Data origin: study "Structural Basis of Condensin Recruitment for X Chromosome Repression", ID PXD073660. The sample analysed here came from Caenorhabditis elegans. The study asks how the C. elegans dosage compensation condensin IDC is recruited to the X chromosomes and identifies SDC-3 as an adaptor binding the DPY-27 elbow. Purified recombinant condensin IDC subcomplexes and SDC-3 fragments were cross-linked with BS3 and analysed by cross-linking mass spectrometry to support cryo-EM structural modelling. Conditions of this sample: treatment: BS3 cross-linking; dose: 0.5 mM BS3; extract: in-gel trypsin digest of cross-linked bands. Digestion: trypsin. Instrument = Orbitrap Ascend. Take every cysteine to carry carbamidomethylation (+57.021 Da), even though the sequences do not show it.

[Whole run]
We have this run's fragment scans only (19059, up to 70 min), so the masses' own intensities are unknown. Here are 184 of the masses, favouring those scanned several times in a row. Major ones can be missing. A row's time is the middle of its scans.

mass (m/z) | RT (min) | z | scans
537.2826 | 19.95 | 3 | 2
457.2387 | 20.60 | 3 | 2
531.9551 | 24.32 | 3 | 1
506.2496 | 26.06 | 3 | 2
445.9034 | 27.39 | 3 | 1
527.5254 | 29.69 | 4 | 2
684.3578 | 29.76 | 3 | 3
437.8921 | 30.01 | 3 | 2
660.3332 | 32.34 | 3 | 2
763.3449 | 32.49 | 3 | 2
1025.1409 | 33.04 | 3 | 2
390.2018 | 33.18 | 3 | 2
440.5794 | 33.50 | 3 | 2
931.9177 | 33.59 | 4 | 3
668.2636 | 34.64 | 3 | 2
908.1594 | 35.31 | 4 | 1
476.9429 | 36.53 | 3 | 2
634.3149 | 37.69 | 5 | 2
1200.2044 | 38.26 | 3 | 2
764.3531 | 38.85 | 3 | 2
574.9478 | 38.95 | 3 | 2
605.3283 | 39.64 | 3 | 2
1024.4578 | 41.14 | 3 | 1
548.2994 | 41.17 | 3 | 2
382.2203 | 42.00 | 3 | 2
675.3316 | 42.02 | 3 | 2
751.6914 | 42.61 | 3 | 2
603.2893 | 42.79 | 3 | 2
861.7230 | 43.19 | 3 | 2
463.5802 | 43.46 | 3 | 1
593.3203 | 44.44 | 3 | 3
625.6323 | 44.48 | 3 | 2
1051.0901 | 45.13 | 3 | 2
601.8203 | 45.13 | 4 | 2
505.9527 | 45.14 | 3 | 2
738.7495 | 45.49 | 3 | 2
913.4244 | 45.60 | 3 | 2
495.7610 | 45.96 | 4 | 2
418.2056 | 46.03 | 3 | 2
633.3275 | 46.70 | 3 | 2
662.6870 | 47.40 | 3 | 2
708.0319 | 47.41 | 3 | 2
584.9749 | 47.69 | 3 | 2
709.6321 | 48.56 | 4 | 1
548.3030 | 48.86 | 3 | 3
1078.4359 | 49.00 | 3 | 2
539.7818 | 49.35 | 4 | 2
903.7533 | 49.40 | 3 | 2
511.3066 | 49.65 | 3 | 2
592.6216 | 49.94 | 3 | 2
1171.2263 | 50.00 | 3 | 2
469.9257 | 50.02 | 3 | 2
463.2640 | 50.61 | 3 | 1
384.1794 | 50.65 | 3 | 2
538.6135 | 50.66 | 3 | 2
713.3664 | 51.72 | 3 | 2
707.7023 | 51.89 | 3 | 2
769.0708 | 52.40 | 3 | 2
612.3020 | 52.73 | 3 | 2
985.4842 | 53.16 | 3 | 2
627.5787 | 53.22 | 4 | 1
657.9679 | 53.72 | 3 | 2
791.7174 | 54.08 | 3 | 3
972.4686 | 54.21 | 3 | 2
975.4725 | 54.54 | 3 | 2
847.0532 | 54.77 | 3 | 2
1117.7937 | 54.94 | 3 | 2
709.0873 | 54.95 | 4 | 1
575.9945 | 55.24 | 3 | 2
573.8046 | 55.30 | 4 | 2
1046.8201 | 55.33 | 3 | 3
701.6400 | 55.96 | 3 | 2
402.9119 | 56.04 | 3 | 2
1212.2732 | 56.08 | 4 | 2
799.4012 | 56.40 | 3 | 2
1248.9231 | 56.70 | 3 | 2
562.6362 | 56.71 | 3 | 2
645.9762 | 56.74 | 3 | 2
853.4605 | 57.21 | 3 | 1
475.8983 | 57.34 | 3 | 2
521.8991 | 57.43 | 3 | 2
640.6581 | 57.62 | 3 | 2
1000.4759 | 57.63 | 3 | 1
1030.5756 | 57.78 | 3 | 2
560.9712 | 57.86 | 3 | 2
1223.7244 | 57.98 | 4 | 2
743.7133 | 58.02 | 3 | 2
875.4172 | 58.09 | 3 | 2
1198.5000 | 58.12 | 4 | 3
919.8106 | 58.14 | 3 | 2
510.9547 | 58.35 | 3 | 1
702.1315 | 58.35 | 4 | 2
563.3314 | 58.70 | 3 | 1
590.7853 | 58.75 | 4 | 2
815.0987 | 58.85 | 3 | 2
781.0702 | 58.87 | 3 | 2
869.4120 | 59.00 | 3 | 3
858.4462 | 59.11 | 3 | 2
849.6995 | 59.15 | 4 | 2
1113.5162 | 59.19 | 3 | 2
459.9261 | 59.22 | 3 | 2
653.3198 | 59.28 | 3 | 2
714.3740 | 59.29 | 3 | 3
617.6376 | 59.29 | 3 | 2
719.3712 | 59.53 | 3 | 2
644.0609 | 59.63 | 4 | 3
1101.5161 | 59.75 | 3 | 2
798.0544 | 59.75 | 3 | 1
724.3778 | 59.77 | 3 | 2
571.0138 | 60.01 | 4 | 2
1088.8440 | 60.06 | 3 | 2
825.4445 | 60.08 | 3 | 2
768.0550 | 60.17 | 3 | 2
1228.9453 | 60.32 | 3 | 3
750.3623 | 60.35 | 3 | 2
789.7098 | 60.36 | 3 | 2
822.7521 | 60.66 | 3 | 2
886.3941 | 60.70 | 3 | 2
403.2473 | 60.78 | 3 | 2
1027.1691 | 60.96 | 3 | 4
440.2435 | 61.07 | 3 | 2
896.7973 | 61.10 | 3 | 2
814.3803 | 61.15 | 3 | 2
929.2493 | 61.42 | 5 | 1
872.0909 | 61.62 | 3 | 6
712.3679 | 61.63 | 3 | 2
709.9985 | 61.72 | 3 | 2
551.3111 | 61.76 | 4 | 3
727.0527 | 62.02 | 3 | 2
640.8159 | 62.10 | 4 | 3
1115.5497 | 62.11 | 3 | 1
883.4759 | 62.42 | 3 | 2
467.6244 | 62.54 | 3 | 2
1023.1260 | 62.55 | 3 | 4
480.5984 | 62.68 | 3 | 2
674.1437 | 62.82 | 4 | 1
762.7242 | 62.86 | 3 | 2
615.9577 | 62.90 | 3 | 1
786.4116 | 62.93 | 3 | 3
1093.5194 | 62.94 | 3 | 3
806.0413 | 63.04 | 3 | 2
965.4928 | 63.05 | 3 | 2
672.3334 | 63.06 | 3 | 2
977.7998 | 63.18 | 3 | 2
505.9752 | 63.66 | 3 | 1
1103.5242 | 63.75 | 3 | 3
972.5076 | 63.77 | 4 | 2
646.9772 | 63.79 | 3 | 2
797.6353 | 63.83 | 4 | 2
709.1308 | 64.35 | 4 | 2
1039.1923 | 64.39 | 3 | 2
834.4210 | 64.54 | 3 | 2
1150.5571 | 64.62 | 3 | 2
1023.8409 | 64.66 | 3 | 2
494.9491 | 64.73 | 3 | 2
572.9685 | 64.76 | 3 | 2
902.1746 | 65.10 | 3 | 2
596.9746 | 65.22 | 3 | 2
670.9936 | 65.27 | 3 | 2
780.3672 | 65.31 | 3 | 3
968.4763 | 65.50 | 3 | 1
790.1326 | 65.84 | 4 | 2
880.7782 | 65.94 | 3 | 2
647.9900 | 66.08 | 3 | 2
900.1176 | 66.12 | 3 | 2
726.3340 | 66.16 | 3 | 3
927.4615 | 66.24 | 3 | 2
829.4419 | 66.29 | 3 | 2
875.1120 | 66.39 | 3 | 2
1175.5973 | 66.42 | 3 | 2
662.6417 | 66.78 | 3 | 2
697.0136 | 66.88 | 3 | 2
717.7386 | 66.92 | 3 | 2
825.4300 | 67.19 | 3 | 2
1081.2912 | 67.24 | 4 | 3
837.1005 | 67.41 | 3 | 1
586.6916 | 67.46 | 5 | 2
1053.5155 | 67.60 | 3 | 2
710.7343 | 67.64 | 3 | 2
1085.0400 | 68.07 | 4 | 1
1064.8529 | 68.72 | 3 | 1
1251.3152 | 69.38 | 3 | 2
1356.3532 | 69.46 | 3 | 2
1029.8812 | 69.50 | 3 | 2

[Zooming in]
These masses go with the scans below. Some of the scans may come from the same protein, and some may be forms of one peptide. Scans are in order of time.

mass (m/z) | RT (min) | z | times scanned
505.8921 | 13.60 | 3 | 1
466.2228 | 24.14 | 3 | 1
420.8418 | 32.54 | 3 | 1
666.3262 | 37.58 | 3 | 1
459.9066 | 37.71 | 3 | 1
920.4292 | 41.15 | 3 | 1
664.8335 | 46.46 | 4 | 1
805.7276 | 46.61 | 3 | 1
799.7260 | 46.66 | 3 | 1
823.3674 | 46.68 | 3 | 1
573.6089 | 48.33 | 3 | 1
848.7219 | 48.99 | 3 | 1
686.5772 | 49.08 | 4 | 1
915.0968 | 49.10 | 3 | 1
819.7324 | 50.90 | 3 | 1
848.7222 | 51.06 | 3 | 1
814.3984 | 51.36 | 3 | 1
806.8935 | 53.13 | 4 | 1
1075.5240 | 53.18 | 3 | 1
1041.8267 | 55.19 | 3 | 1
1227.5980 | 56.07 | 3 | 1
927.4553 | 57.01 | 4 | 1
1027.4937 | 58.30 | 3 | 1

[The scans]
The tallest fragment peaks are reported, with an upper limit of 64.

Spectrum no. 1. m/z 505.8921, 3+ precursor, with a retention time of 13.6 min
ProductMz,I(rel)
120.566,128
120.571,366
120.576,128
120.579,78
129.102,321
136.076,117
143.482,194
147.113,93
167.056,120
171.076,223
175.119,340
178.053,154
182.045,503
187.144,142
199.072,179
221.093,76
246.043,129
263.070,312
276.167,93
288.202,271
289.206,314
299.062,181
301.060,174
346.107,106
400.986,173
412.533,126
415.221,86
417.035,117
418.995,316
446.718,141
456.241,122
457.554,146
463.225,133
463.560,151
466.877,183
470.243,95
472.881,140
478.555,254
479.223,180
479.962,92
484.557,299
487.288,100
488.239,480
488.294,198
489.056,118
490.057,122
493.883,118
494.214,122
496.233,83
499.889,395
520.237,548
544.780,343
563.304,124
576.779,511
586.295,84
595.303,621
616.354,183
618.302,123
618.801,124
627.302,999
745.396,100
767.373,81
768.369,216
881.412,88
Identified fragments: 175.12 is y1 +R | 488.29 is y4 +GQK | 616.35 is y5 +Q | 745.40 is y6 +E | 520.24 is y8++ +MM(+31.99) | 576.78 is y9++ +I | 627.30 is y10++ +T | 263.07 is b2 +DM(+15.99) | 618.30 is y10-H2O++ | 199.07 is b2-CH4SO | 346.11 is b3-H2O | 484.56 is parent-CH4SO+++ | 499.89 is parent-H2O+++ | 618.80 is y10-H2O++ iso1
ID: DM(+15.99)TIMM(+31.99)EQGQKR
Probability: 65%
Next best: DM(+15.99)TIM(+31.99)MEQGQKR (25%)
Same sequence; the site is what is uncertain.
Source protein: Chromosome condensation protein dpy-27 (dpy-27, P48996)

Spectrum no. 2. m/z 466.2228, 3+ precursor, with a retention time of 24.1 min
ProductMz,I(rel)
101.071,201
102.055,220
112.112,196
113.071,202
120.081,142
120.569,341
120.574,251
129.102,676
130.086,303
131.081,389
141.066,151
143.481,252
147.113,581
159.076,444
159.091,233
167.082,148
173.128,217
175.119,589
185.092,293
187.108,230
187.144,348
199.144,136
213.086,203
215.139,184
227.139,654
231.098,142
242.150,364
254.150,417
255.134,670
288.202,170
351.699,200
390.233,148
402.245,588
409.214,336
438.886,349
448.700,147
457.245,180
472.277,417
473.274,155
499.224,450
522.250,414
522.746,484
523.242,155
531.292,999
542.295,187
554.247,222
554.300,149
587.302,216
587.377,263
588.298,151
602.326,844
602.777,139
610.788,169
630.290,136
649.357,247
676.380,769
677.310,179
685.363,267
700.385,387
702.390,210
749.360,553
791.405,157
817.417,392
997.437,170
Identified fragments: 175.12 is y1 +R | 288.20 is y2 +I | 402.25 is y3 +N | 531.29 is y4 +E | 602.33 is y5 +A | 749.36 is y6 +M(+15.99) | 448.70 is y7++ +M(+15.99) | 997.44 is y8 +T | 499.22 is y8++ | 159.08 is b2 +GT | 685.36 is y6-CH4SO | 554.25 is y9-H2O++ | 610.79 is y10-H2O++ | 141.07 is b2-H2O | 254.15 is b3-H2O | 630.29 is b6-H2O | 131.08 is a2 | 101.07 is imm Q | 102.06 is imm E
ID: GTLQTM(+15.99)M(+15.99)AENIR
Probability: 99%
Next best: -
Source protein: Chromosome condensation protein dpy-27 (dpy-27, P48996)

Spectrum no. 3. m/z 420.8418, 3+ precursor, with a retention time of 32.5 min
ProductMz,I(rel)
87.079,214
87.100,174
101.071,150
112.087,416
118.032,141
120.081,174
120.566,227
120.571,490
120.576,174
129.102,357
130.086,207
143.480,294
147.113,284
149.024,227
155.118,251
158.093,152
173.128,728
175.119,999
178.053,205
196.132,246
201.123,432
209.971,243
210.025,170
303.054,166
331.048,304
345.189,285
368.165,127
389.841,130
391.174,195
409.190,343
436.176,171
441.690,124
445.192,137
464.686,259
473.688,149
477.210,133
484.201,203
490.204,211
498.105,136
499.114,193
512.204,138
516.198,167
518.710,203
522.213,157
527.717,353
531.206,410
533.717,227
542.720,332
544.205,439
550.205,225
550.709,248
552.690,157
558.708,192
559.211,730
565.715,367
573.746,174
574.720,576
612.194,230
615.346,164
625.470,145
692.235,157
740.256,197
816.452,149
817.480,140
Identified fragments: nothing assigned
ID: no peptide assigned

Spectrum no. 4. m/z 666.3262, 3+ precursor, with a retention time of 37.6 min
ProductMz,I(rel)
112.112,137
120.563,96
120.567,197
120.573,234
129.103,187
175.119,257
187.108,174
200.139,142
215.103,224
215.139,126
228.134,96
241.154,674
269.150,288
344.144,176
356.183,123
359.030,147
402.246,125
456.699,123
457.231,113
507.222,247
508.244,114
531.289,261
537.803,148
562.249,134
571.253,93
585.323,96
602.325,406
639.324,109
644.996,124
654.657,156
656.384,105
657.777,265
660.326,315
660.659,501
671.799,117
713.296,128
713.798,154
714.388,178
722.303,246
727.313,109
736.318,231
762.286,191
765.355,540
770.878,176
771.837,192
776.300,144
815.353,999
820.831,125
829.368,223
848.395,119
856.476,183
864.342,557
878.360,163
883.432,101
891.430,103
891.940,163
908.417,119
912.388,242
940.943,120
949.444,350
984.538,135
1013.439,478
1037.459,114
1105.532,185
Against scan 2, the neutral mass is about 600.31 Da heavier. Recurring here: that scan's y1, y3, y4 and y5.
Identified fragments: 175.12 is y1 +R | 402.25 is y3 +NI | 531.29 is y4 +E | 602.33 is y5 +A | 765.36 is y6 +M(+31.99) | 912.39 is y7 +M(+15.99) | 456.70 is y7++ | 1013.44 is y8 +T | 507.22 is y8++ | 571.25 is y9++ +Q | 770.88 is y13++ | 891.94 is y15++ +EL | 215.10 is b2 +VD | 344.14 is b3 +E | 457.23 is b4 +L | 585.32 is b5 +K | 856.48 is b8 +GTL | 984.54 is b9 +Q | 848.40 is y7-CH4SO | 949.44 is y8-CH4SO | 562.25 is y9-H2O++ | 883.43 is y15-NH3++ | 940.94 is y16-NH3++ | 187.11 is a2 | 645.00 is parent-CH4SO+++ | 660.33 is parent-H2O+++ | 200.14 is int(NI-CO) | 215.14 is int(TL) | 228.13 is int(NI) | 660.66 is parent-H2O+++ iso1
ID: VDELKGTLQTM(+15.99)M(+31.99)AENIR
Probability: 90%
Next best: -
Source protein: Chromosome condensation protein dpy-27 (dpy-27, P48996)

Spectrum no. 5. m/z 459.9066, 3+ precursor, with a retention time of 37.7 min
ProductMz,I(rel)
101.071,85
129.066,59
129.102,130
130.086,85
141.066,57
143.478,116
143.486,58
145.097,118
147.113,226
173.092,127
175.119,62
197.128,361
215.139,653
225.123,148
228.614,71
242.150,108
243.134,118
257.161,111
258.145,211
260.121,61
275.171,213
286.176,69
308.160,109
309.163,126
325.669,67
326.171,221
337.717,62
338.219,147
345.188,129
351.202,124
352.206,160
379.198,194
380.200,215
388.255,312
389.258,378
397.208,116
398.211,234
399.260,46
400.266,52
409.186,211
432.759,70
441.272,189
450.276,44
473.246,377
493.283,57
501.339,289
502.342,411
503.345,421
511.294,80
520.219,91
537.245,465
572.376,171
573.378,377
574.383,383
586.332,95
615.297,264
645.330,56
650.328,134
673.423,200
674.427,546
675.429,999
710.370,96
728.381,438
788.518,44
Identified fragments: nothing assigned
ID: no peptide assigned

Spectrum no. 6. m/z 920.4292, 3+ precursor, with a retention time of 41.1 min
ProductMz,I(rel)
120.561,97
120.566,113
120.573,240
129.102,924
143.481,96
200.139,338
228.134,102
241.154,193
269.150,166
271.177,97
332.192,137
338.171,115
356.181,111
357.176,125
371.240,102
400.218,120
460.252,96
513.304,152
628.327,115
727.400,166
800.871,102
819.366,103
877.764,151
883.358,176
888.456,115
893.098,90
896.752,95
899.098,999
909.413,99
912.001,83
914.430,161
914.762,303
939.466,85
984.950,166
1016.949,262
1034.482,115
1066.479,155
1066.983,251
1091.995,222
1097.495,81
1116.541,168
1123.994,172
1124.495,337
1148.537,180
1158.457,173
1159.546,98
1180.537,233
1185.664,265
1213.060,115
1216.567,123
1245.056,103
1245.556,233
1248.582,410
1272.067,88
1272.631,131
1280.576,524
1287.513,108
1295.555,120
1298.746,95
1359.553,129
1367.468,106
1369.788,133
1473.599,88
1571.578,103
Identified fragments: 332.19 is y3 +GQK | 460.25 is y4 +Q | 883.36 is y7 +MM(+31.99)E | 1097.50 is y9 +TI | 1359.55 is y11 +DM(+15.99) | 800.87 is y13++ +LK | 1016.95 is y17++ | 1066.48 is y18++ +V | 1123.99 is y19++ +D | 1180.54 is y20++ +L | 1245.06 is y21++ +E | 1280.58 is y22++ +A | 896.75 is y23+++ +K | 200.14 is b2 +AK | 271.18 is b3 +A | 400.22 is b4 +E | 513.30 is b5 +L | 628.33 is b6 +D | 727.40 is b7 +V | 1159.55 is b11 | 1272.63 is b12 +L | 129.10 is y1-H2O | 1295.56 is y11-CH4SO | 984.95 is y17-CH4SO++ | 1034.48 is y18-CH4SO++ | 1092.00 is y19-CH4SO++ | 1148.54 is y20-CH4SO++ | 1213.06 is y21-CH4SO++ | 1248.58 is y22-CH4SO++ | 1272.07 is y22-NH3++ | 899.10 is parent-CH4SO+++ | 914.43 is parent-H2O+++ | 914.76 is parent-NH3+++ | 1066.98 is y18++ iso1 | 1124.50 is y19++ iso1 | 1245.56 is y21++ iso1
ID: AKAELDVSESELKDM(+15.99)TIMM(+31.99)EQGQK
Probability: 50%
Next best: AKAELDVSESELKDM(+15.99)TIM(+31.99)MEQGQK (40%)
Same sequence; the site is what is uncertain.
Source protein: Chromosome condensation protein dpy-27 (dpy-27, P48996)

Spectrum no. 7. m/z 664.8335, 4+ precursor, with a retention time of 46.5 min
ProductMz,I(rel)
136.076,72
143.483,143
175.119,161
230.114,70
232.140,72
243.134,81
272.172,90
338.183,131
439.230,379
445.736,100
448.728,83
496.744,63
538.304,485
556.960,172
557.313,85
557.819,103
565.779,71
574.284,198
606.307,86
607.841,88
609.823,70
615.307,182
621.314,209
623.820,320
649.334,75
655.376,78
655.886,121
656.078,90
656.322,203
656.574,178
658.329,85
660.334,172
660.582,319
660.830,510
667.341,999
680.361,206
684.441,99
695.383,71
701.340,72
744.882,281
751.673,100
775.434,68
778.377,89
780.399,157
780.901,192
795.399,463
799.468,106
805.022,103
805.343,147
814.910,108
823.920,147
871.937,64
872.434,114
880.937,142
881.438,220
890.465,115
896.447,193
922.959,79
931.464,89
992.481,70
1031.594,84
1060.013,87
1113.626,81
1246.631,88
Identified fragments: 175.12 is y1 +R | 338.18 is y2 +Y | 439.23 is y3 +T | 667.34 is y5 +EV | 795.40 is y6 +Q | 896.45 is y7 +T | 448.73 is y7++ | 775.43 is b6 | 890.47 is b7 +D | 445.74 is b7++ | 574.28 is b9++ +QE | 1246.63 is b10 +V | 623.82 is b10++ | 680.36 is b11++ +I | 744.88 is b12++ +E | 780.40 is b13++ +A | 823.92 is b14++ +S | 880.94 is b15++ +N | 931.46 is b16++ +T | 621.31 is b16+++ | 1060.01 is b18++ +QE | 649.33 is y5-H2O | 778.38 is y6-NH3 | 992.48 is y8-H2O | 496.74 is y8-H2O++ | 615.31 is b10-NH3++ | 814.91 is b14-H2O++ | 871.94 is b15-H2O++ | 872.43 is b15-NH3++ | 660.33 is parent-H2O++++ | 660.58 is parent-NH3++++ | 230.11 is int(TQ) | 243.13 is int(EL) | 136.08 is imm Y | 660.83 is parent-NH3++++ iso1 | 780.90 is b13++ iso1 | 881.44 is b15++ iso1
ID: (+26.02)-SKKYELDQEVIEASNTQEVTYR
Probability: 75%
Next best: -
Source protein: Chromosome condensation protein dpy-27 (dpy-27, P48996), if the peptide is right

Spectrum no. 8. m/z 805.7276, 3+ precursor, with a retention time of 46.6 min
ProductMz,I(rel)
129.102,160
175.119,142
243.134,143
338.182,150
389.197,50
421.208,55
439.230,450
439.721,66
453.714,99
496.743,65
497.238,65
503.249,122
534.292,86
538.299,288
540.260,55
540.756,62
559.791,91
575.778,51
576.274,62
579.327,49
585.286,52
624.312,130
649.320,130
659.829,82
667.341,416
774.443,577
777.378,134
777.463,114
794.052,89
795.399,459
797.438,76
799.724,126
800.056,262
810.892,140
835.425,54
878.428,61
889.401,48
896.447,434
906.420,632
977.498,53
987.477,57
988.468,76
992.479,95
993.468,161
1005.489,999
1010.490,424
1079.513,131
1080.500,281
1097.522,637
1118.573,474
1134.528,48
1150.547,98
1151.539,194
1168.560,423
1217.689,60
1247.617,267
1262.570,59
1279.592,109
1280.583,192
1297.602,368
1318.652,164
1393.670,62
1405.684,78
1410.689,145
Identified fragments: 175.12 is y1 +R | 338.18 is y2 +Y | 439.23 is y3 +T | 538.30 is y4 +V | 667.34 is y5 +E | 795.40 is y6 +Q | 896.45 is y7 +T | 1010.49 is y8 +N | 1097.52 is y9 +S | 1168.56 is y10 +A | 1297.60 is y11 +E | 1410.69 is y12 +I | 421.21 is b3 +KYE | 534.29 is b4 +L | 649.32 is b5 +D | 777.38 is b6 +Q | 389.20 is b6++ | 906.42 is b7 +E | 453.71 is b7++ | 1005.49 is b8 +V | 503.25 is b8++ | 1118.57 is b9 +I | 559.79 is b9++ | 1247.62 is b10 +E | 624.31 is b10++ | 1318.65 is b11 +A | 659.83 is b11++ | 1405.68 is b12 +S | 810.89 is b14++ +NT | 439.72 is y7-H2O++ | 992.48 is y8-H2O | 993.47 is y8-NH3 | 496.74 is y8-H2O++ | 497.24 is y8-NH3++ | 1079.51 is y9-H2O | 1080.50 is y9-NH3 | 540.26 is y9-H2O++ | 540.76 is y9-NH3++ | 1150.55 is y10-H2O | 1151.54 is y10-NH3 | 575.78 is y10-H2O++ | 576.27 is y10-NH3++ | 1279.59 is y11-H2O | 1280.58 is y11-NH3 | 1393.67 is y12-NH3 | 889.40 is b7-NH3 | 987.48 is b8-H2O | 988.47 is b8-NH3 | 878.43 is a7 | 977.50 is a8 | 799.72 is parent-H2O+++ | 800.06 is parent-NH3+++ | 243.13 is int(EL)
ID: KYELDQEVIEASNTQEVTYR
Probability: 99%
Next best: -
Source protein: Chromosome condensation protein dpy-27 (dpy-27, P48996)

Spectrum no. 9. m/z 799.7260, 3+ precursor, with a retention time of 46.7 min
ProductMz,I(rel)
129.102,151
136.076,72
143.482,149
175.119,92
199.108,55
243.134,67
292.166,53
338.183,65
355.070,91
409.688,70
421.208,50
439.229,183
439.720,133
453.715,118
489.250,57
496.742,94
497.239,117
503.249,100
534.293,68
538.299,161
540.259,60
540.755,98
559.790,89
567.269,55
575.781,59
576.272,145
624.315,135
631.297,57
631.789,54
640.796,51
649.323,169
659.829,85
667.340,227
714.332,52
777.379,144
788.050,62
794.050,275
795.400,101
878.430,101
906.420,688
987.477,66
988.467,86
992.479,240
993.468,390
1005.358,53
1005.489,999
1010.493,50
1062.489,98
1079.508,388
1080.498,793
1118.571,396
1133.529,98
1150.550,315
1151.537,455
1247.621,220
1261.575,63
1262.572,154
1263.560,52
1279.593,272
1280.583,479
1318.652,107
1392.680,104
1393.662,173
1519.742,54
Identified fragments: nothing assigned
ID: no reliable match

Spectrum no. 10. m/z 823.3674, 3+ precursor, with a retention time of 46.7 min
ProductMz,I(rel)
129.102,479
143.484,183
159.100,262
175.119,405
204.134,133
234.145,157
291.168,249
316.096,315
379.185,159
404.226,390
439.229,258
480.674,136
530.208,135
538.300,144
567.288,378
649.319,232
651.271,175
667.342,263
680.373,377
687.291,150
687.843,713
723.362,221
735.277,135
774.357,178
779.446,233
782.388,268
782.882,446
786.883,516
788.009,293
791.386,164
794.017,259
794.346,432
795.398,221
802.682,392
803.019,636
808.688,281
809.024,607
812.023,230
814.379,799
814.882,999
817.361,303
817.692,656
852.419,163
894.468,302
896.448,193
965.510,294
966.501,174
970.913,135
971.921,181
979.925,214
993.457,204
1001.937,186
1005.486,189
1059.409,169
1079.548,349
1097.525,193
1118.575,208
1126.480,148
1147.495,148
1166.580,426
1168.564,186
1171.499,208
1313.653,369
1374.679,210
Compared with scan 8, the neutral mass is about 52.92 Da heavier. Recurring here: that scan's y1, y3, y4, y5, y6, y7, y9 and y10. Moved by the same mass: that scan's b9 to 1171.50.
Identified fragments: 175.12 is y1 +R | 439.23 is y3 +TY | 538.30 is y4 +V | 667.34 is y5 +E | 795.40 is y6 +Q | 896.45 is y7 +T | 1097.53 is y9 +SN | 1168.56 is y10 +A | 649.32 is b5 | 1171.50 is b9 | 1147.50 is b19++ | 993.46 is y8-NH3 | 817.36 is parent-H2O+++ | 817.69 is parent-NH3+++
ID: KYELDQEVIEASNTQEVTYR plus an iron(III) ion in place of three protons (+52.911 Da), site not determined
Probability: 90%
Next best: -
Source protein: Chromosome condensation protein dpy-27 (dpy-27, P48996)

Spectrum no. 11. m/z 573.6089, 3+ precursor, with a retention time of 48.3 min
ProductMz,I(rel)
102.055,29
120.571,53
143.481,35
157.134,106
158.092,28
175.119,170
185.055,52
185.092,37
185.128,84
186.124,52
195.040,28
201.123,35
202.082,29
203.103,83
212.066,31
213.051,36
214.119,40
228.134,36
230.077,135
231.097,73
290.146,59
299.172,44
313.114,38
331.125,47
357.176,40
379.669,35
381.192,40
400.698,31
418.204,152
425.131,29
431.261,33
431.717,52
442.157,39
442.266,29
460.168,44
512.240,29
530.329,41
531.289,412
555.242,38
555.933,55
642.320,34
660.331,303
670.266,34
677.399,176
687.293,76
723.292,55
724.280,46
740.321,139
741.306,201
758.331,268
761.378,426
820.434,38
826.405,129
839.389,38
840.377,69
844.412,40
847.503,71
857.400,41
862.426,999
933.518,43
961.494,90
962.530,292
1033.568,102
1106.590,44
Identified fragments: 175.12 is y1 +R | 290.15 is y2 +D | 418.20 is y3 +Q | 531.29 is y4 +L | 660.33 is y5 +E | 761.38 is y6 +T | 381.19 is y6++ | 862.43 is y7 +T | 431.72 is y7++ | 961.49 is y8 +V | 230.08 is b2 +DN | 331.13 is b3 +T | 460.17 is b4 +E | 687.29 is b6 +LN | 758.33 is b7 +A | 857.40 is b8 +V | 158.09 is y1-NH3 | 642.32 is y5-H2O | 844.41 is y7-H2O | 212.07 is b2-H2O | 213.05 is b2-NH3 | 313.11 is b3-H2O | 442.16 is b4-H2O | 555.24 is b5-H2O | 670.27 is b6-NH3 | 740.32 is b7-H2O | 741.31 is b7-NH3 | 839.39 is b8-H2O | 840.38 is b8-NH3 | 202.08 is a2 | 185.09 is int(TT-H2O) | 201.12 is int(VT) | 203.10 is int(TT) | 228.13 is int(LN) | 231.10 is int(TE) | 299.17 is int(LNA) | 357.18 is int(ELN) | 102.06 is imm E
ID: DNTELNAVTTELQDR
Probability: 99%
Next best: -
Source protein: Chromosome condensation protein dpy-27 (dpy-27, P48996)

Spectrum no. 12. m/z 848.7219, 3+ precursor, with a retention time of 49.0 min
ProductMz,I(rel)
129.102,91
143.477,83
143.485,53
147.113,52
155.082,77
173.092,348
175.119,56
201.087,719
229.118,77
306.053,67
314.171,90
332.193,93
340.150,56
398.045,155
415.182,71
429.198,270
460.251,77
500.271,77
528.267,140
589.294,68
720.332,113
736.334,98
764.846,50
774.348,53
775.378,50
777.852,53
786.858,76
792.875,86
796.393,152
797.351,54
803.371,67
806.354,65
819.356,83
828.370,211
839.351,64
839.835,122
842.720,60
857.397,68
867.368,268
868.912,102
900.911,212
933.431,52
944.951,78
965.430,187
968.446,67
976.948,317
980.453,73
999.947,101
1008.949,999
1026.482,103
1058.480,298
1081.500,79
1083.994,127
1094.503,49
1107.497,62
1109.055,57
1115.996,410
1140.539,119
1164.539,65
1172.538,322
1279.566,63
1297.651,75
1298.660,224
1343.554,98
Identified fragments: 147.11 is y1 +K | 332.19 is y3 +GQ | 460.25 is y4 +Q | 589.29 is y5 +E | 720.33 is y6 +M | 867.37 is y7 +M(+15.99) | 980.45 is y8 +I | 1081.50 is y9 +T | 1343.55 is y11 +DM(+15.99) | 736.33 is y12++ +K | 792.88 is y13++ +L | 857.40 is y14++ +E | 900.91 is y15++ +S | 965.43 is y16++ +E | 1008.95 is y17++ +S | 1058.48 is y18++ +V | 1116.00 is y19++ +D | 1172.54 is y20++ +L | 201.09 is b2 +AE | 314.17 is b3 +L | 429.20 is b4 +D | 528.27 is b5 +V | 129.10 is y1-H2O | 803.37 is y7-CH4SO | 1164.54 is y10-CH4SO | 1279.57 is y11-CH4SO | 868.91 is y15-CH4SO++ | 933.43 is y16-CH4SO++ | 976.95 is y17-CH4SO++ | 999.95 is y17-H2O++ | 1026.48 is y18-CH4SO++ | 1083.99 is y19-CH4SO++ | 1140.54 is y20-CH4SO++ | 774.35 is b14-NH3++ | 173.09 is a2 | 500.27 is a5 | 842.72 is parent-H2O+++ | 229.12 is int(LD)
ID: AELDVSESELKDM(+15.99)TIM(+15.99)MEQGQK
Probability: 90%
Next best: AELDVSESELKDM(+15.99)TIMM(+15.99)EQGQK (5%)
Same sequence; the site is what is uncertain.
Source protein: Chromosome condensation protein dpy-27 (dpy-27, P48996)

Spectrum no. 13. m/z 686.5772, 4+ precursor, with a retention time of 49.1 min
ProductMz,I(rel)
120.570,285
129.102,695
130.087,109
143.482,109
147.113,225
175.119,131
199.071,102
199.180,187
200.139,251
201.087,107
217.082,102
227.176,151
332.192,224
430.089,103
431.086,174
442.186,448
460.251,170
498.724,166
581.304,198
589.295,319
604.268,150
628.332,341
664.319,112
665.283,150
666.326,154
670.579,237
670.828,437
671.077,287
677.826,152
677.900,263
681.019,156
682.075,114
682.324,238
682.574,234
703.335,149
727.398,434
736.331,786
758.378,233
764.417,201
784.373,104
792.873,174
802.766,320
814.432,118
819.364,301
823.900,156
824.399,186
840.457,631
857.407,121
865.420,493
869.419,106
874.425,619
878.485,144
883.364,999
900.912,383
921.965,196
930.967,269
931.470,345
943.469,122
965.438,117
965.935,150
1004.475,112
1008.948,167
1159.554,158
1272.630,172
Compared with scan 12, the neutral mass is about 199.14 Da heavier. Shared peaks include scan 12's y1, y3, y4, y5, y13++, y15++, y16++ and y17++. Moved by the same mass: scan 12's b4 to 628.33 (b6 here), b5 to 727.40 (b7 here).
Identified fragments: 147.11 is y1 +K | 332.19 is y3 +GQ | 460.25 is y4 +Q | 589.30 is y5 +E | 736.33 is y6 +M(+15.99) | 883.36 is y7 +M(+15.99) | 442.19 is y7++ | 498.72 is y8++ +I | 792.87 is y13++ | 900.91 is y15++ +SE | 965.44 is y16++ +E | 1008.95 is y17++ +S | 200.14 is b2 +AK | 628.33 is b6 | 727.40 is b7 +V | 814.43 is b8 +S | 943.47 is b9 +E | 1159.55 is b11 +SE | 1272.63 is b12 +L | 758.38 is b14++ +KD | 823.90 is b15++ +M | 874.43 is b16++ +T | 930.97 is b17++ +I | 1004.48 is b18++ +M(+15.99) | 129.10 is y1-H2O | 130.09 is y1-NH3 | 819.36 is y7-CH4SO | 865.42 is b16-H2O++ | 921.97 is b17-H2O++ | 670.58 is parent-CH4SO++++ | 682.08 is parent-H2O++++ | 682.32 is parent-NH3++++ | 199.07 is int(SE-H2O) | 201.09 is int(AE) | 217.08 is int(SE) | 670.83 is parent-CH4SO++++ iso1 | 671.08 is parent-CH4SO++++ iso2 | 682.57 is parent-NH3++++ iso1 | 824.40 is b15++ iso1 | 931.47 is b17++ iso1 | 965.94 is y16++ iso1
ID: AKAELDVSESELKDMTIM(+15.99)M(+15.99)EQGQK
Probability: 99%
Next best: -
Source protein: Chromosome condensation protein dpy-27 (dpy-27, P48996)

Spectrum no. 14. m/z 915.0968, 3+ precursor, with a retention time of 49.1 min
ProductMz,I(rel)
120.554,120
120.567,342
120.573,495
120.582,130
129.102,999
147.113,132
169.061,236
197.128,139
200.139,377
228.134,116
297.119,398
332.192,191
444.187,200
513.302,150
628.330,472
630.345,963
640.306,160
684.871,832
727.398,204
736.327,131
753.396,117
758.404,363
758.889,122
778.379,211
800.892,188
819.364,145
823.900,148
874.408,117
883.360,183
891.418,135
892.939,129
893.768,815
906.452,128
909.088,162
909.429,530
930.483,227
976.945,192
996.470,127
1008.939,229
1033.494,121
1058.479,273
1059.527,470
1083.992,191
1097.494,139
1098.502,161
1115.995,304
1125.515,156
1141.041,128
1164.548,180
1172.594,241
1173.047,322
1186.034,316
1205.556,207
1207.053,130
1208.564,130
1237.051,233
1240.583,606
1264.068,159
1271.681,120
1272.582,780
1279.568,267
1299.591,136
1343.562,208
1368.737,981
The same neutral mass as scan 13, in a different charge state and at about the same time. Recurring here: scan 13's b6, b7, b15++, y1, y3, y6, y7 and y17++.
Identified fragments: 147.11 is y1 +K | 332.19 is y3 +GQ | 736.33 is y6 +M(+15.99)EQ | 883.36 is y7 +M(+15.99) | 1097.49 is y9 +TI | 1343.56 is y11 +DM | 1008.94 is y17++ | 1058.48 is y18++ +V | 1116.00 is y19++ +D | 1237.05 is y21++ +EL | 1272.58 is y22++ +A | 891.42 is y23+++ +K | 200.14 is b2 +AK | 513.30 is b5 +AEL | 628.33 is b6 +D | 727.40 is b7 +V | 823.90 is b15++ | 129.10 is y1-H2O | 819.36 is y7-CH4SO | 1033.49 is y9-CH4SO | 1279.57 is y11-CH4SO | 976.95 is y17-CH4SO++ | 1083.99 is y19-CH4SO++ | 1240.58 is y22-CH4SO++ | 1264.07 is y22-NH3++ | 893.77 is parent-CH4SO+++ | 909.09 is parent-H2O+++ | 909.43 is parent-NH3+++ | 1098.50 is y9 iso1
ID: AKAELDVSESELKDMTIM(+15.99)M(+15.99)EQGQK
Probability: 99%
Next best: -
Source protein: Chromosome condensation protein dpy-27 (dpy-27, P48996)

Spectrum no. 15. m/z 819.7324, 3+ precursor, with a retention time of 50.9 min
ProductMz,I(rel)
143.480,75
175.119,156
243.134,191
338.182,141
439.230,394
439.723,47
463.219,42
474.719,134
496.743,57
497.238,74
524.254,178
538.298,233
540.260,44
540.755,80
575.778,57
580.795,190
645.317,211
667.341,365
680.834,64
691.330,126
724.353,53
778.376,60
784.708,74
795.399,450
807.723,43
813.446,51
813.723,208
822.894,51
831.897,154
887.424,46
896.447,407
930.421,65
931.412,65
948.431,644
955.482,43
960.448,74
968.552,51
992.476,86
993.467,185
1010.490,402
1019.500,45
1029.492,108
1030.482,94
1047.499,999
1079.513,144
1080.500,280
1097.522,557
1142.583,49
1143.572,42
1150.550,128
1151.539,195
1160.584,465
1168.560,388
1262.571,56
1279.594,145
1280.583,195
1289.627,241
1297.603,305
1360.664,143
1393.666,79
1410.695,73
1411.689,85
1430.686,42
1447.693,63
Against scan 8, the neutral mass is about 42.01 Da heavier. Shared peaks include that scan's y5, y6, y7, y8, y9, y10, y11 and y12. Moved by the same mass, divided by the ion's charge: that scan's b3 to 463.22, b5 to 691.33, b7 to 948.43, b7++ to 474.72, b8 to 1047.50.
Identified fragments: 175.12 is y1 +R | 338.18 is y2 +Y | 439.23 is y3 +T | 538.30 is y4 +V | 667.34 is y5 +E | 795.40 is y6 +Q | 896.45 is y7 +T | 1010.49 is y8 +N | 1097.52 is y9 +S | 1168.56 is y10 +A | 1297.60 is y11 +E | 1410.70 is y12 +I | 463.22 is b3 +(+42.01)-KYE | 691.33 is b5 +LD | 948.43 is b7 +QE | 474.72 is b7++ | 1047.50 is b8 +V | 524.25 is b8++ | 1160.58 is b9 +I | 580.80 is b9++ | 1289.63 is b10 +E | 645.32 is b10++ | 1360.66 is b11 +A | 680.83 is b11++ | 1447.69 is b12 +S | 724.35 is b12++ | 831.90 is b14++ +NT | 960.45 is b16++ +QE | 778.38 is y6-NH3 | 439.72 is y7-H2O++ | 992.48 is y8-H2O | 993.47 is y8-NH3 | 496.74 is y8-H2O++ | 497.24 is y8-NH3++ | 1079.51 is y9-H2O | 1080.50 is y9-NH3 | 540.26 is y9-H2O++ | 540.76 is y9-NH3++ | 1150.55 is y10-H2O | 1151.54 is y10-NH3 | 575.78 is y10-H2O++ | 1279.59 is y11-H2O | 1280.58 is y11-NH3 | 1393.67 is y12-NH3 | 930.42 is b7-H2O | 931.41 is b7-NH3 | 1029.49 is b8-H2O | 1030.48 is b8-NH3 | 1142.58 is b9-H2O | 822.89 is b14-H2O++ | 1019.50 is a8 | 813.72 is parent-H2O+++ | 243.13 is int(EL) | 1411.69 is y12 iso1
ID: (+42.01)-KYELDQEVIEASNTQEVTYR
Probability: 75%
Next best: -
Source protein: Chromosome condensation protein dpy-27 (dpy-27, P48996), if the peptide is right

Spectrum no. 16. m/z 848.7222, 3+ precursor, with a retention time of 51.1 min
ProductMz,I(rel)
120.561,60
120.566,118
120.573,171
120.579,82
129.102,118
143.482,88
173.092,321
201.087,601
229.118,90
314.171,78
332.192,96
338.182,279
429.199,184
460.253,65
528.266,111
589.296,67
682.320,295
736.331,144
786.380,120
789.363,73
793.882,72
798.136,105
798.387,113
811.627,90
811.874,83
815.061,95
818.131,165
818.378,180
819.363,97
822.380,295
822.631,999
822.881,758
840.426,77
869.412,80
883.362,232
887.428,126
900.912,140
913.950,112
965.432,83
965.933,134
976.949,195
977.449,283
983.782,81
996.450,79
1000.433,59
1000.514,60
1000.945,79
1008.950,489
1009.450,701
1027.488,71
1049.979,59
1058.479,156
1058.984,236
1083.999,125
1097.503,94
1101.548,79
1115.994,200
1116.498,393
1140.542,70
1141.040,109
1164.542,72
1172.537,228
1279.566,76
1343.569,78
Same precursor as scan 12, but 2 min later. A modification may sit on another residue here, which would move the fragments between the two sites. Shared peaks include that scan's y5, y11, y15++, y16++, y17++, y18++, y19++ and y20++.
Identified fragments: 332.19 is y3 +GQK | 460.25 is y4 +Q | 589.30 is y5 +E | 736.33 is y6 +M(+15.99) | 883.36 is y7 +M(+15.99) | 996.45 is y8 +I | 1097.50 is y9 +T | 1343.57 is y11 +DM | 900.91 is y15++ | 965.43 is y16++ +E | 1008.95 is y17++ +S | 1058.48 is y18++ +V | 1115.99 is y19++ +D | 1172.54 is y20++ +L | 201.09 is b2 +AE | 314.17 is b3 +L | 429.20 is b4 +D | 528.27 is b5 +V | 129.10 is y1-H2O | 819.36 is y7-CH4SO | 1164.54 is y10-CH4SO | 1279.57 is y11-CH4SO | 976.95 is y17-CH4SO++ | 1000.43 is y17-NH3++ | 1049.98 is y18-NH3++ | 1084.00 is y19-CH4SO++ | 1140.54 is y20-CH4SO++ | 822.88 is b15-NH3++ | 173.09 is a2 | 229.12 is int(LD) | 965.93 is y16++ iso1 | 977.45 is y17-CH4SO++ iso1 | 1009.45 is y17++ iso1 | 1058.98 is y18++ iso1 | 1116.50 is y19++ iso1 | 1141.04 is y20-CH4SO++ iso1
ID: AELDVSESELKDMTIM(+15.99)M(+15.99)EQGQK
Probability: 99%
Next best: -
Source protein: Chromosome condensation protein dpy-27 (dpy-27, P48996)

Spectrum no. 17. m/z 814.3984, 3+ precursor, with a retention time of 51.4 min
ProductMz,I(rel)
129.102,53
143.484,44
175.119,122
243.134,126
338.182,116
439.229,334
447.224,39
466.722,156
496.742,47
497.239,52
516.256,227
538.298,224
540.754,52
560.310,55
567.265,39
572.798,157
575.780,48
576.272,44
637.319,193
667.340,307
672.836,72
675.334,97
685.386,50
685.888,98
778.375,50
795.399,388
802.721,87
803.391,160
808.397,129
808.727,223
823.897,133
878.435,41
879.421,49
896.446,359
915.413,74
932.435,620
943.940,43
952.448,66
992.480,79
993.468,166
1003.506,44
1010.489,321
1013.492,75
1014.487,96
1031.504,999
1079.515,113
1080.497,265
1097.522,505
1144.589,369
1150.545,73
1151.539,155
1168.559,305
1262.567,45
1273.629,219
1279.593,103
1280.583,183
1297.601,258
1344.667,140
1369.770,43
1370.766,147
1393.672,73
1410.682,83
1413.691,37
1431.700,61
Identified fragments: 175.12 is y1 +R | 338.18 is y2 +Y | 439.23 is y3 +T | 538.30 is y4 +V | 667.34 is y5 +E | 795.40 is y6 +Q | 896.45 is y7 +T | 1010.49 is y8 +N | 1097.52 is y9 +S | 1168.56 is y10 +A | 1297.60 is y11 +E | 1410.68 is y12 +I | 447.22 is b3 +(+26.02)-KYE | 560.31 is b4 +L | 675.33 is b5 +D | 803.39 is b6 +Q | 932.44 is b7 +E | 466.72 is b7++ | 1031.50 is b8 +V | 516.26 is b8++ | 1144.59 is b9 +I | 572.80 is b9++ | 1273.63 is b10 +E | 637.32 is b10++ | 1344.67 is b11 +A | 672.84 is b11++ | 1431.70 is b12 +S | 823.90 is b14++ +NT | 952.45 is b16++ +QE | 778.38 is y6-NH3 | 878.44 is y7-H2O | 879.42 is y7-NH3 | 992.48 is y8-H2O | 993.47 is y8-NH3 | 496.74 is y8-H2O++ | 497.24 is y8-NH3++ | 1079.52 is y9-H2O | 1080.50 is y9-NH3 | 540.75 is y9-NH3++ | 1150.55 is y10-H2O | 1151.54 is y10-NH3 | 575.78 is y10-H2O++ | 576.27 is y10-NH3++ | 1279.59 is y11-H2O | 1280.58 is y11-NH3 | 915.41 is b7-NH3 | 1013.49 is b8-H2O | 1413.69 is b12-H2O | 943.94 is b16-NH3++ | 1003.51 is a8 | 808.40 is parent-H2O+++ | 808.73 is parent-NH3+++ | 243.13 is int(EL)
ID: (+26.02)-KYELDQEVIEASNTQEVTYR
Probability: 30%
Next best: -
Source protein: Chromosome condensation protein dpy-27 (dpy-27, P48996), if the peptide is right

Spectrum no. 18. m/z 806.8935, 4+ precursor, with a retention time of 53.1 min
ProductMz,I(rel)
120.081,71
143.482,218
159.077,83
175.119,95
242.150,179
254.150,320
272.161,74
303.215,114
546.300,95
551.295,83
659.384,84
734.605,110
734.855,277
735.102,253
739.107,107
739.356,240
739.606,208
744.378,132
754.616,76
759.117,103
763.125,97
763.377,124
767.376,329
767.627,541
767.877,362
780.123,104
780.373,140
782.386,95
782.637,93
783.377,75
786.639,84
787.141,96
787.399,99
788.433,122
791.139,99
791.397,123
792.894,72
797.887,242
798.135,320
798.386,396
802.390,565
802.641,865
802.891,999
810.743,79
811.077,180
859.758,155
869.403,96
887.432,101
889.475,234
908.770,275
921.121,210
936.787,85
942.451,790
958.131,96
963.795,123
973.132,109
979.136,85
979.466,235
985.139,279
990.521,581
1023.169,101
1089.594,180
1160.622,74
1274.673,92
Identified fragments: 303.22 is y2 +RK | 546.30 is y4 +QD | 659.38 is y5 +L | 788.43 is y6 +E | 889.48 is y7 +T | 990.52 is y8 +T | 1089.59 is y9 +V | 1160.62 is y10 +A | 1274.67 is y11 +N | 810.74 is y21+++ | 859.76 is y22+++ +M(+15.99) | 908.77 is y23+++ +M(+15.99) | 942.45 is y24+++ +T | 985.14 is y25+++ +Q | 739.11 is y25++++ | 767.38 is y26++++ +L | 159.08 is b2 +GT | 272.16 is b3 +L | 254.15 is b3-H2O | 802.39 is parent-H2O++++ | 802.64 is parent-NH3++++ | 739.36 is y25++++ iso1 | 739.61 is y25++++ iso2 | 767.63 is y26++++ iso1 | 767.88 is y26++++ iso2 | 802.89 is parent-NH3++++ iso1 | 811.08 is y21+++ iso1
ID: GTLQTM(+15.99)M(+15.99)AENIRDNTELNAVTTELQDRK
Probability: 99%
Next best: -
Source protein: Chromosome condensation protein dpy-27 (dpy-27, P48996)

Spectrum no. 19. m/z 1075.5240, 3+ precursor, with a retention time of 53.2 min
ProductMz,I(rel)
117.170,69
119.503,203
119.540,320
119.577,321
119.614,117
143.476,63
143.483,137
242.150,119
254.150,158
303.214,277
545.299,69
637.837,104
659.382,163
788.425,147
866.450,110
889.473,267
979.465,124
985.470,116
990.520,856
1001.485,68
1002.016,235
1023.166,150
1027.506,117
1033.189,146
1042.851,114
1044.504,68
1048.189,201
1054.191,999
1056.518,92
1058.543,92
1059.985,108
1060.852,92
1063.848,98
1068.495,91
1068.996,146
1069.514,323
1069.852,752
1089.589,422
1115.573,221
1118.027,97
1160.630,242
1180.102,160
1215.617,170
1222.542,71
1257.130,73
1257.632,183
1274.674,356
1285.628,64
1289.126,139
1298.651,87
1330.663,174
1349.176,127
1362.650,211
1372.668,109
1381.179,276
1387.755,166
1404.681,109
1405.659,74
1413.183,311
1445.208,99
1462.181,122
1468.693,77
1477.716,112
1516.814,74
The same neutral mass as scan 18, at another charge and at about the same time. The peaks in common include that scan's y2, y5, y6, y7, y8, y9, y10 and y11.
Identified fragments: 303.21 is y2 +RK | 659.38 is y5 +LQD | 788.43 is y6 +E | 889.47 is y7 +T | 990.52 is y8 +T | 1089.59 is y9 +V | 545.30 is y9++ | 1160.63 is y10 +A | 1274.67 is y11 +N | 637.84 is y11++ | 1387.76 is y12 +L | 1516.81 is y13 +E | 866.45 is y15++ +NT | 1002.02 is y17++ +RD | 1058.54 is y18++ +I | 1115.57 is y19++ +N | 1180.10 is y20++ +E | 1215.62 is y21++ +A | 1289.13 is y22++ +M(+15.99) | 1362.65 is y23++ +M(+15.99) | 1413.18 is y24++ +T | 1056.52 is y27+++ +TLQ | 1222.54 is b11 | 1068.50 is b19++ | 1118.03 is b20++ +V | 1257.63 is y11-NH3 | 1257.13 is y22-CH4SO++ | 1381.18 is y24-CH4SO++ | 1404.68 is y24-NH3++ | 1468.69 is y25-NH3++ | 254.15 is b3-H2O | 1059.99 is b19-NH3++ | 1054.19 is parent-CH4SO+++ | 1069.51 is parent-H2O+++ | 1069.85 is parent-NH3+++ | 242.15 is int(LQ) | 1069.00 is b19++ iso1
ID: GTLQTM(+15.99)M(+15.99)AENIRDNTELNAVTTELQDRK
Probability: 99%
Next best: -
Source protein: Chromosome condensation protein dpy-27 (dpy-27, P48996)

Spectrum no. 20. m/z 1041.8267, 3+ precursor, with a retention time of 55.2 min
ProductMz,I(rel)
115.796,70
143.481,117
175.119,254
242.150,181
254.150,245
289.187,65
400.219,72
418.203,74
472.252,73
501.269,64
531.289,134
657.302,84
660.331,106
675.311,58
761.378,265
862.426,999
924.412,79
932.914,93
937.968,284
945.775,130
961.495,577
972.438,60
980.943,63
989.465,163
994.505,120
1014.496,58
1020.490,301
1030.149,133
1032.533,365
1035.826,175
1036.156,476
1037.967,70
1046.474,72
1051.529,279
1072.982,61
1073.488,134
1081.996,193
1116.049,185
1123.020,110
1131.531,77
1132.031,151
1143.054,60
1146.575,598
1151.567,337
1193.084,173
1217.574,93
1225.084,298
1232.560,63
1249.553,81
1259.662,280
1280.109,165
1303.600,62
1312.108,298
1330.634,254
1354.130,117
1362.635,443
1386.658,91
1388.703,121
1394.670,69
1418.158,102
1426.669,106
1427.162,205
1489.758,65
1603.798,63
Identified fragments: nothing assigned
ID: unknown

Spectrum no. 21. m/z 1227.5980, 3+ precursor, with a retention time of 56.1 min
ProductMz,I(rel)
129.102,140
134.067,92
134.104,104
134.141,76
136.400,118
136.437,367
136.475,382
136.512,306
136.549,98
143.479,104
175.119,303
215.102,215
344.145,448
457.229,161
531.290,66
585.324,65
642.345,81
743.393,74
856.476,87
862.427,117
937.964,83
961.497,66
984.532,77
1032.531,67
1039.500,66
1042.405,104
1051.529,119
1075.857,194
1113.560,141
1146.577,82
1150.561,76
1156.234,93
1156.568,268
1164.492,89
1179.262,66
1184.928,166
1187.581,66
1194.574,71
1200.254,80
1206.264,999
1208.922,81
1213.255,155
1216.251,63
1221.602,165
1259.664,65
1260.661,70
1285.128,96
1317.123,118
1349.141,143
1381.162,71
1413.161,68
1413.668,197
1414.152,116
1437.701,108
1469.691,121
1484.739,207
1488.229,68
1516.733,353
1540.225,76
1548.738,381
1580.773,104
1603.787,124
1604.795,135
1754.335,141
Relative to scan 4, the neutral mass is about 1683.82 Da heavier. Shared peaks include that scan's b2, b3, b4, b5, b8, b9 and y1. Shifted by that mass, divided by the ion's charge: that scan's y8++ to 1349.14 (y23++ here), y9++ to 1413.16 (y24++ here).
Identified fragments: 175.12 is y1 +R | 531.29 is y4 +LQD | 862.43 is y7 +TTE | 961.50 is y8 +V | 1032.53 is y9 +A | 1146.58 is y10 +N | 1259.66 is y11 +L | 1603.79 is y14 +NTE | 937.96 is y16++ +RD | 1051.53 is y18++ +NI | 1349.14 is y23++ | 1413.16 is y24++ +Q | 1469.69 is y25++ +L | 1548.74 is y27++ +GT | 1156.23 is y30+++ +ELK | 1194.57 is y31+++ +D | 215.10 is b2 +VD | 344.15 is b3 +E | 457.23 is b4 +L | 585.32 is b5 +K | 642.35 is b6 +G | 743.39 is b7 +T | 856.48 is b8 +L | 984.53 is b9 +Q | 1039.50 is b18++ | 1317.12 is y23-CH4SO++ | 1381.16 is y24-CH4SO++ | 1437.70 is y25-CH4SO++ | 1516.73 is y27-CH4SO++ | 1540.23 is y27-NH3++ | 1206.26 is parent-CH4SO+++ | 1221.60 is parent-H2O+++ | 1156.57 is y30+++ iso1 | 1260.66 is y11 iso1 | 1413.67 is y24++ iso1 | 1604.80 is y14 iso1
ID: VDELKGTLQTM(+15.99)M(+15.99)AENIRDNTELNAVTTELQDR
Probability: 99%
Next best: -
Source protein: Chromosome condensation protein dpy-27 (dpy-27, P48996)

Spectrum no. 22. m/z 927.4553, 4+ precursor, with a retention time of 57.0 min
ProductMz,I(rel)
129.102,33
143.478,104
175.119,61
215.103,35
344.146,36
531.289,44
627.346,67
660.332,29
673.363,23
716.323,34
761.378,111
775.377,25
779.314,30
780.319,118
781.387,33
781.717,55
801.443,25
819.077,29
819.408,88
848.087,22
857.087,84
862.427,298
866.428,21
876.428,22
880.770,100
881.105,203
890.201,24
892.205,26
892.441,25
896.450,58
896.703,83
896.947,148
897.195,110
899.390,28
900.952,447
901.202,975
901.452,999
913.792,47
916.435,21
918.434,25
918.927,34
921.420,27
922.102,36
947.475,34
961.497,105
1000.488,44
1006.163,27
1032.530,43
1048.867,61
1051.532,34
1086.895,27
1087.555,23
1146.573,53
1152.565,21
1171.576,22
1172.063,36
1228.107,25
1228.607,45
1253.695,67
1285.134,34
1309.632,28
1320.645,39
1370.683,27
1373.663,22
Identified fragments: 175.12 is y1 +R | 531.29 is y4 +LQD | 660.33 is y5 +E | 761.38 is y6 +T | 862.43 is y7 +T | 961.50 is y8 +V | 1032.53 is y9 +A | 1146.57 is y10 +N | 1051.53 is y18++ | 215.10 is b2 +VD | 344.15 is b3 +E | 627.35 is b5 +LK(+42.01) | 892.44 is b23+++ | 1373.66 is b24++ +A | 1370.68 is y12-H2O
ID: VDELK(+42.01)GTLQTM(+15.99)MAENIRDNTELNAVTTELQDR
Probability: 20%
Next best: VDELK(+42.01)GTLQTMM(+15.99)AENIRDNTELNAVTTELQDR (20%)
Same sequence; the site is what is uncertain.
Source protein: Chromosome condensation protein dpy-27 (dpy-27, P48996), if the peptide is right

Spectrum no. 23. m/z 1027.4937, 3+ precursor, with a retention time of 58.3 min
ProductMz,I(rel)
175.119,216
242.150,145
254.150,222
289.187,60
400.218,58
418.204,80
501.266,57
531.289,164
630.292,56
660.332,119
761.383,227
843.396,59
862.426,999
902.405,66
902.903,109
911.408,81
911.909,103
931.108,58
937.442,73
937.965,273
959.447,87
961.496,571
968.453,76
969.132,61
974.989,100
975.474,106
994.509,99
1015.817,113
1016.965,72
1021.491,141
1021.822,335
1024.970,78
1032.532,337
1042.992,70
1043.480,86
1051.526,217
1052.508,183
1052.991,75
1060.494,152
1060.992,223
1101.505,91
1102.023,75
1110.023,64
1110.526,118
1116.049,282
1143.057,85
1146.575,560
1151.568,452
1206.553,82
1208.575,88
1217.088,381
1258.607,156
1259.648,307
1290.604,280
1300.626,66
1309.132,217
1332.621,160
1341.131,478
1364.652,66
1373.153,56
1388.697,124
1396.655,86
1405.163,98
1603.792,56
Against scan 19, the neutral mass is about 144.09 Da lighter. Shifted by that mass, divided by the ion's charge: scan 19's y22++ to 1217.09 (y21++ here), y23++ to 1290.60 (y22++ here), y24++ to 1341.13 (y23++ here).
Identified fragments: 175.12 is y1 +R | 418.20 is y3 +QD | 531.29 is y4 +L | 660.33 is y5 +E | 761.38 is y6 +T | 862.43 is y7 +T | 961.50 is y8 +V | 1032.53 is y9 +A | 1146.58 is y10 +N | 1259.65 is y11 +L | 1388.70 is y12 +E | 1603.79 is y14 +NT | 937.97 is y16++ +RD | 994.51 is y17++ +I | 1051.53 is y18++ +N | 1116.05 is y19++ +E | 1151.57 is y20++ +A | 1217.09 is y21++ +M | 1290.60 is y22++ +M(+15.99) | 1341.13 is y23++ +T | 1405.16 is y24++ +Q | 400.22 is b4 | 501.27 is b5 +T | 1206.55 is b11 | 911.41 is b16++ | 1024.97 is b18++ +LN | 1060.49 is b19++ +A | 1110.02 is b20++ +V | 1143.06 is y20-NH3++ | 1208.58 is y21-NH3++ | 1258.61 is y22-CH4SO++ | 1309.13 is y23-CH4SO++ | 1332.62 is y23-NH3++ | 1373.15 is y24-CH4SO++ | 1396.66 is y24-NH3++ | 254.15 is b3-H2O | 630.29 is b6-H2O | 902.41 is b16-H2O++ | 902.90 is b16-NH3++ | 959.45 is b17-NH3++ | 1101.51 is b20-NH3++ | 1021.49 is parent-H2O+++ | 1021.82 is parent-NH3+++ | 242.15 is int(LQ) | 911.91 is b16++ iso1 | 1060.99 is b19++ iso1 | 1110.53 is b20++ iso1
ID: GTLQTM(+15.99)MAENIRDNTELNAVTTELQDR
Probability: 99%
Next best: -
Source protein: Chromosome condensation protein dpy-27 (dpy-27, P48996)

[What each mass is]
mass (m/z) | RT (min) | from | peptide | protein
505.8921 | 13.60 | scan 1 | DM(+15.99)TIMM(+31.99)EQGQKR (site uncertain) | dpy-27
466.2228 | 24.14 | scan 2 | GTLQTM(+15.99)M(+15.99)AENIR | dpy-27
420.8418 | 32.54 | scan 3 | unassigned | -
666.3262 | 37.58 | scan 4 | VDELKGTLQTM(+15.99)M(+31.99)AENIR | dpy-27
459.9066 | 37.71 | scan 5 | unassigned | -
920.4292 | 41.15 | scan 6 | AKAELDVSESELKDM(+15.99)TIMM(+31.99)EQGQK (site uncertain) | dpy-27
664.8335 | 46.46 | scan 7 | (+26.02)-SKKYELDQEVIEASNTQEVTYR (uncertain) | dpy-27, if the peptide is right
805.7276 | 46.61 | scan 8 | KYELDQEVIEASNTQEVTYR | dpy-27
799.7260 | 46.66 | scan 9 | unassigned | -
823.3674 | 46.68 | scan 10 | KYELDQEVIEASNTQEVTYR and an iron(III) ion in place of three protons (+52.911 Da), position not fixed by the fragments | dpy-27
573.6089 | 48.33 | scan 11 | DNTELNAVTTELQDR | dpy-27
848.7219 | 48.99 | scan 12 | AELDVSESELKDM(+15.99)TIM(+15.99)MEQGQK (site uncertain) | dpy-27
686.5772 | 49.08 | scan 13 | AKAELDVSESELKDMTIM(+15.99)M(+15.99)EQGQK | dpy-27
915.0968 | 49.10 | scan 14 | AKAELDVSESELKDMTIM(+15.99)M(+15.99)EQGQK | dpy-27
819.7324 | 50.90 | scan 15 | (+42.01)-KYELDQEVIEASNTQEVTYR (uncertain) | dpy-27, if the peptide is right
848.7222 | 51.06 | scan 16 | AELDVSESELKDMTIM(+15.99)M(+15.99)EQGQK | dpy-27
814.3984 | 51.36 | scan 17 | (+26.02)-KYELDQEVIEASNTQEVTYR (only a guess) | dpy-27, if the peptide is right
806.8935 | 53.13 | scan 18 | GTLQTM(+15.99)M(+15.99)AENIRDNTELNAVTTELQDRK | dpy-27
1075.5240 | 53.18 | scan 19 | GTLQTM(+15.99)M(+15.99)AENIRDNTELNAVTTELQDRK | dpy-27
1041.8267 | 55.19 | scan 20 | unassigned | -
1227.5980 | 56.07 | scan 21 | VDELKGTLQTM(+15.99)M(+15.99)AENIRDNTELNAVTTELQDR | dpy-27
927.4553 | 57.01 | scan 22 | VDELK(+42.01)GTLQTM(+15.99)MAENIRDNTELNAVTTELQDR (only a guess) | dpy-27, if the peptide is right
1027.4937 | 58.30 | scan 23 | GTLQTM(+15.99)MAENIRDNTELNAVTTELQDR | dpy-27

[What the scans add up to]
- Scans 1, 2, 4, 6, 8, 10, 11, 12, 13, 14, 16, 18, 19, 21 and 23: 10 peptides of Chromosome condensation protein dpy-27 (dpy-27, P48996). These scans cover residues 504-561 and 585-604 of its 1469 residues. Scans 7, 15, 17 and 22 may belong here too.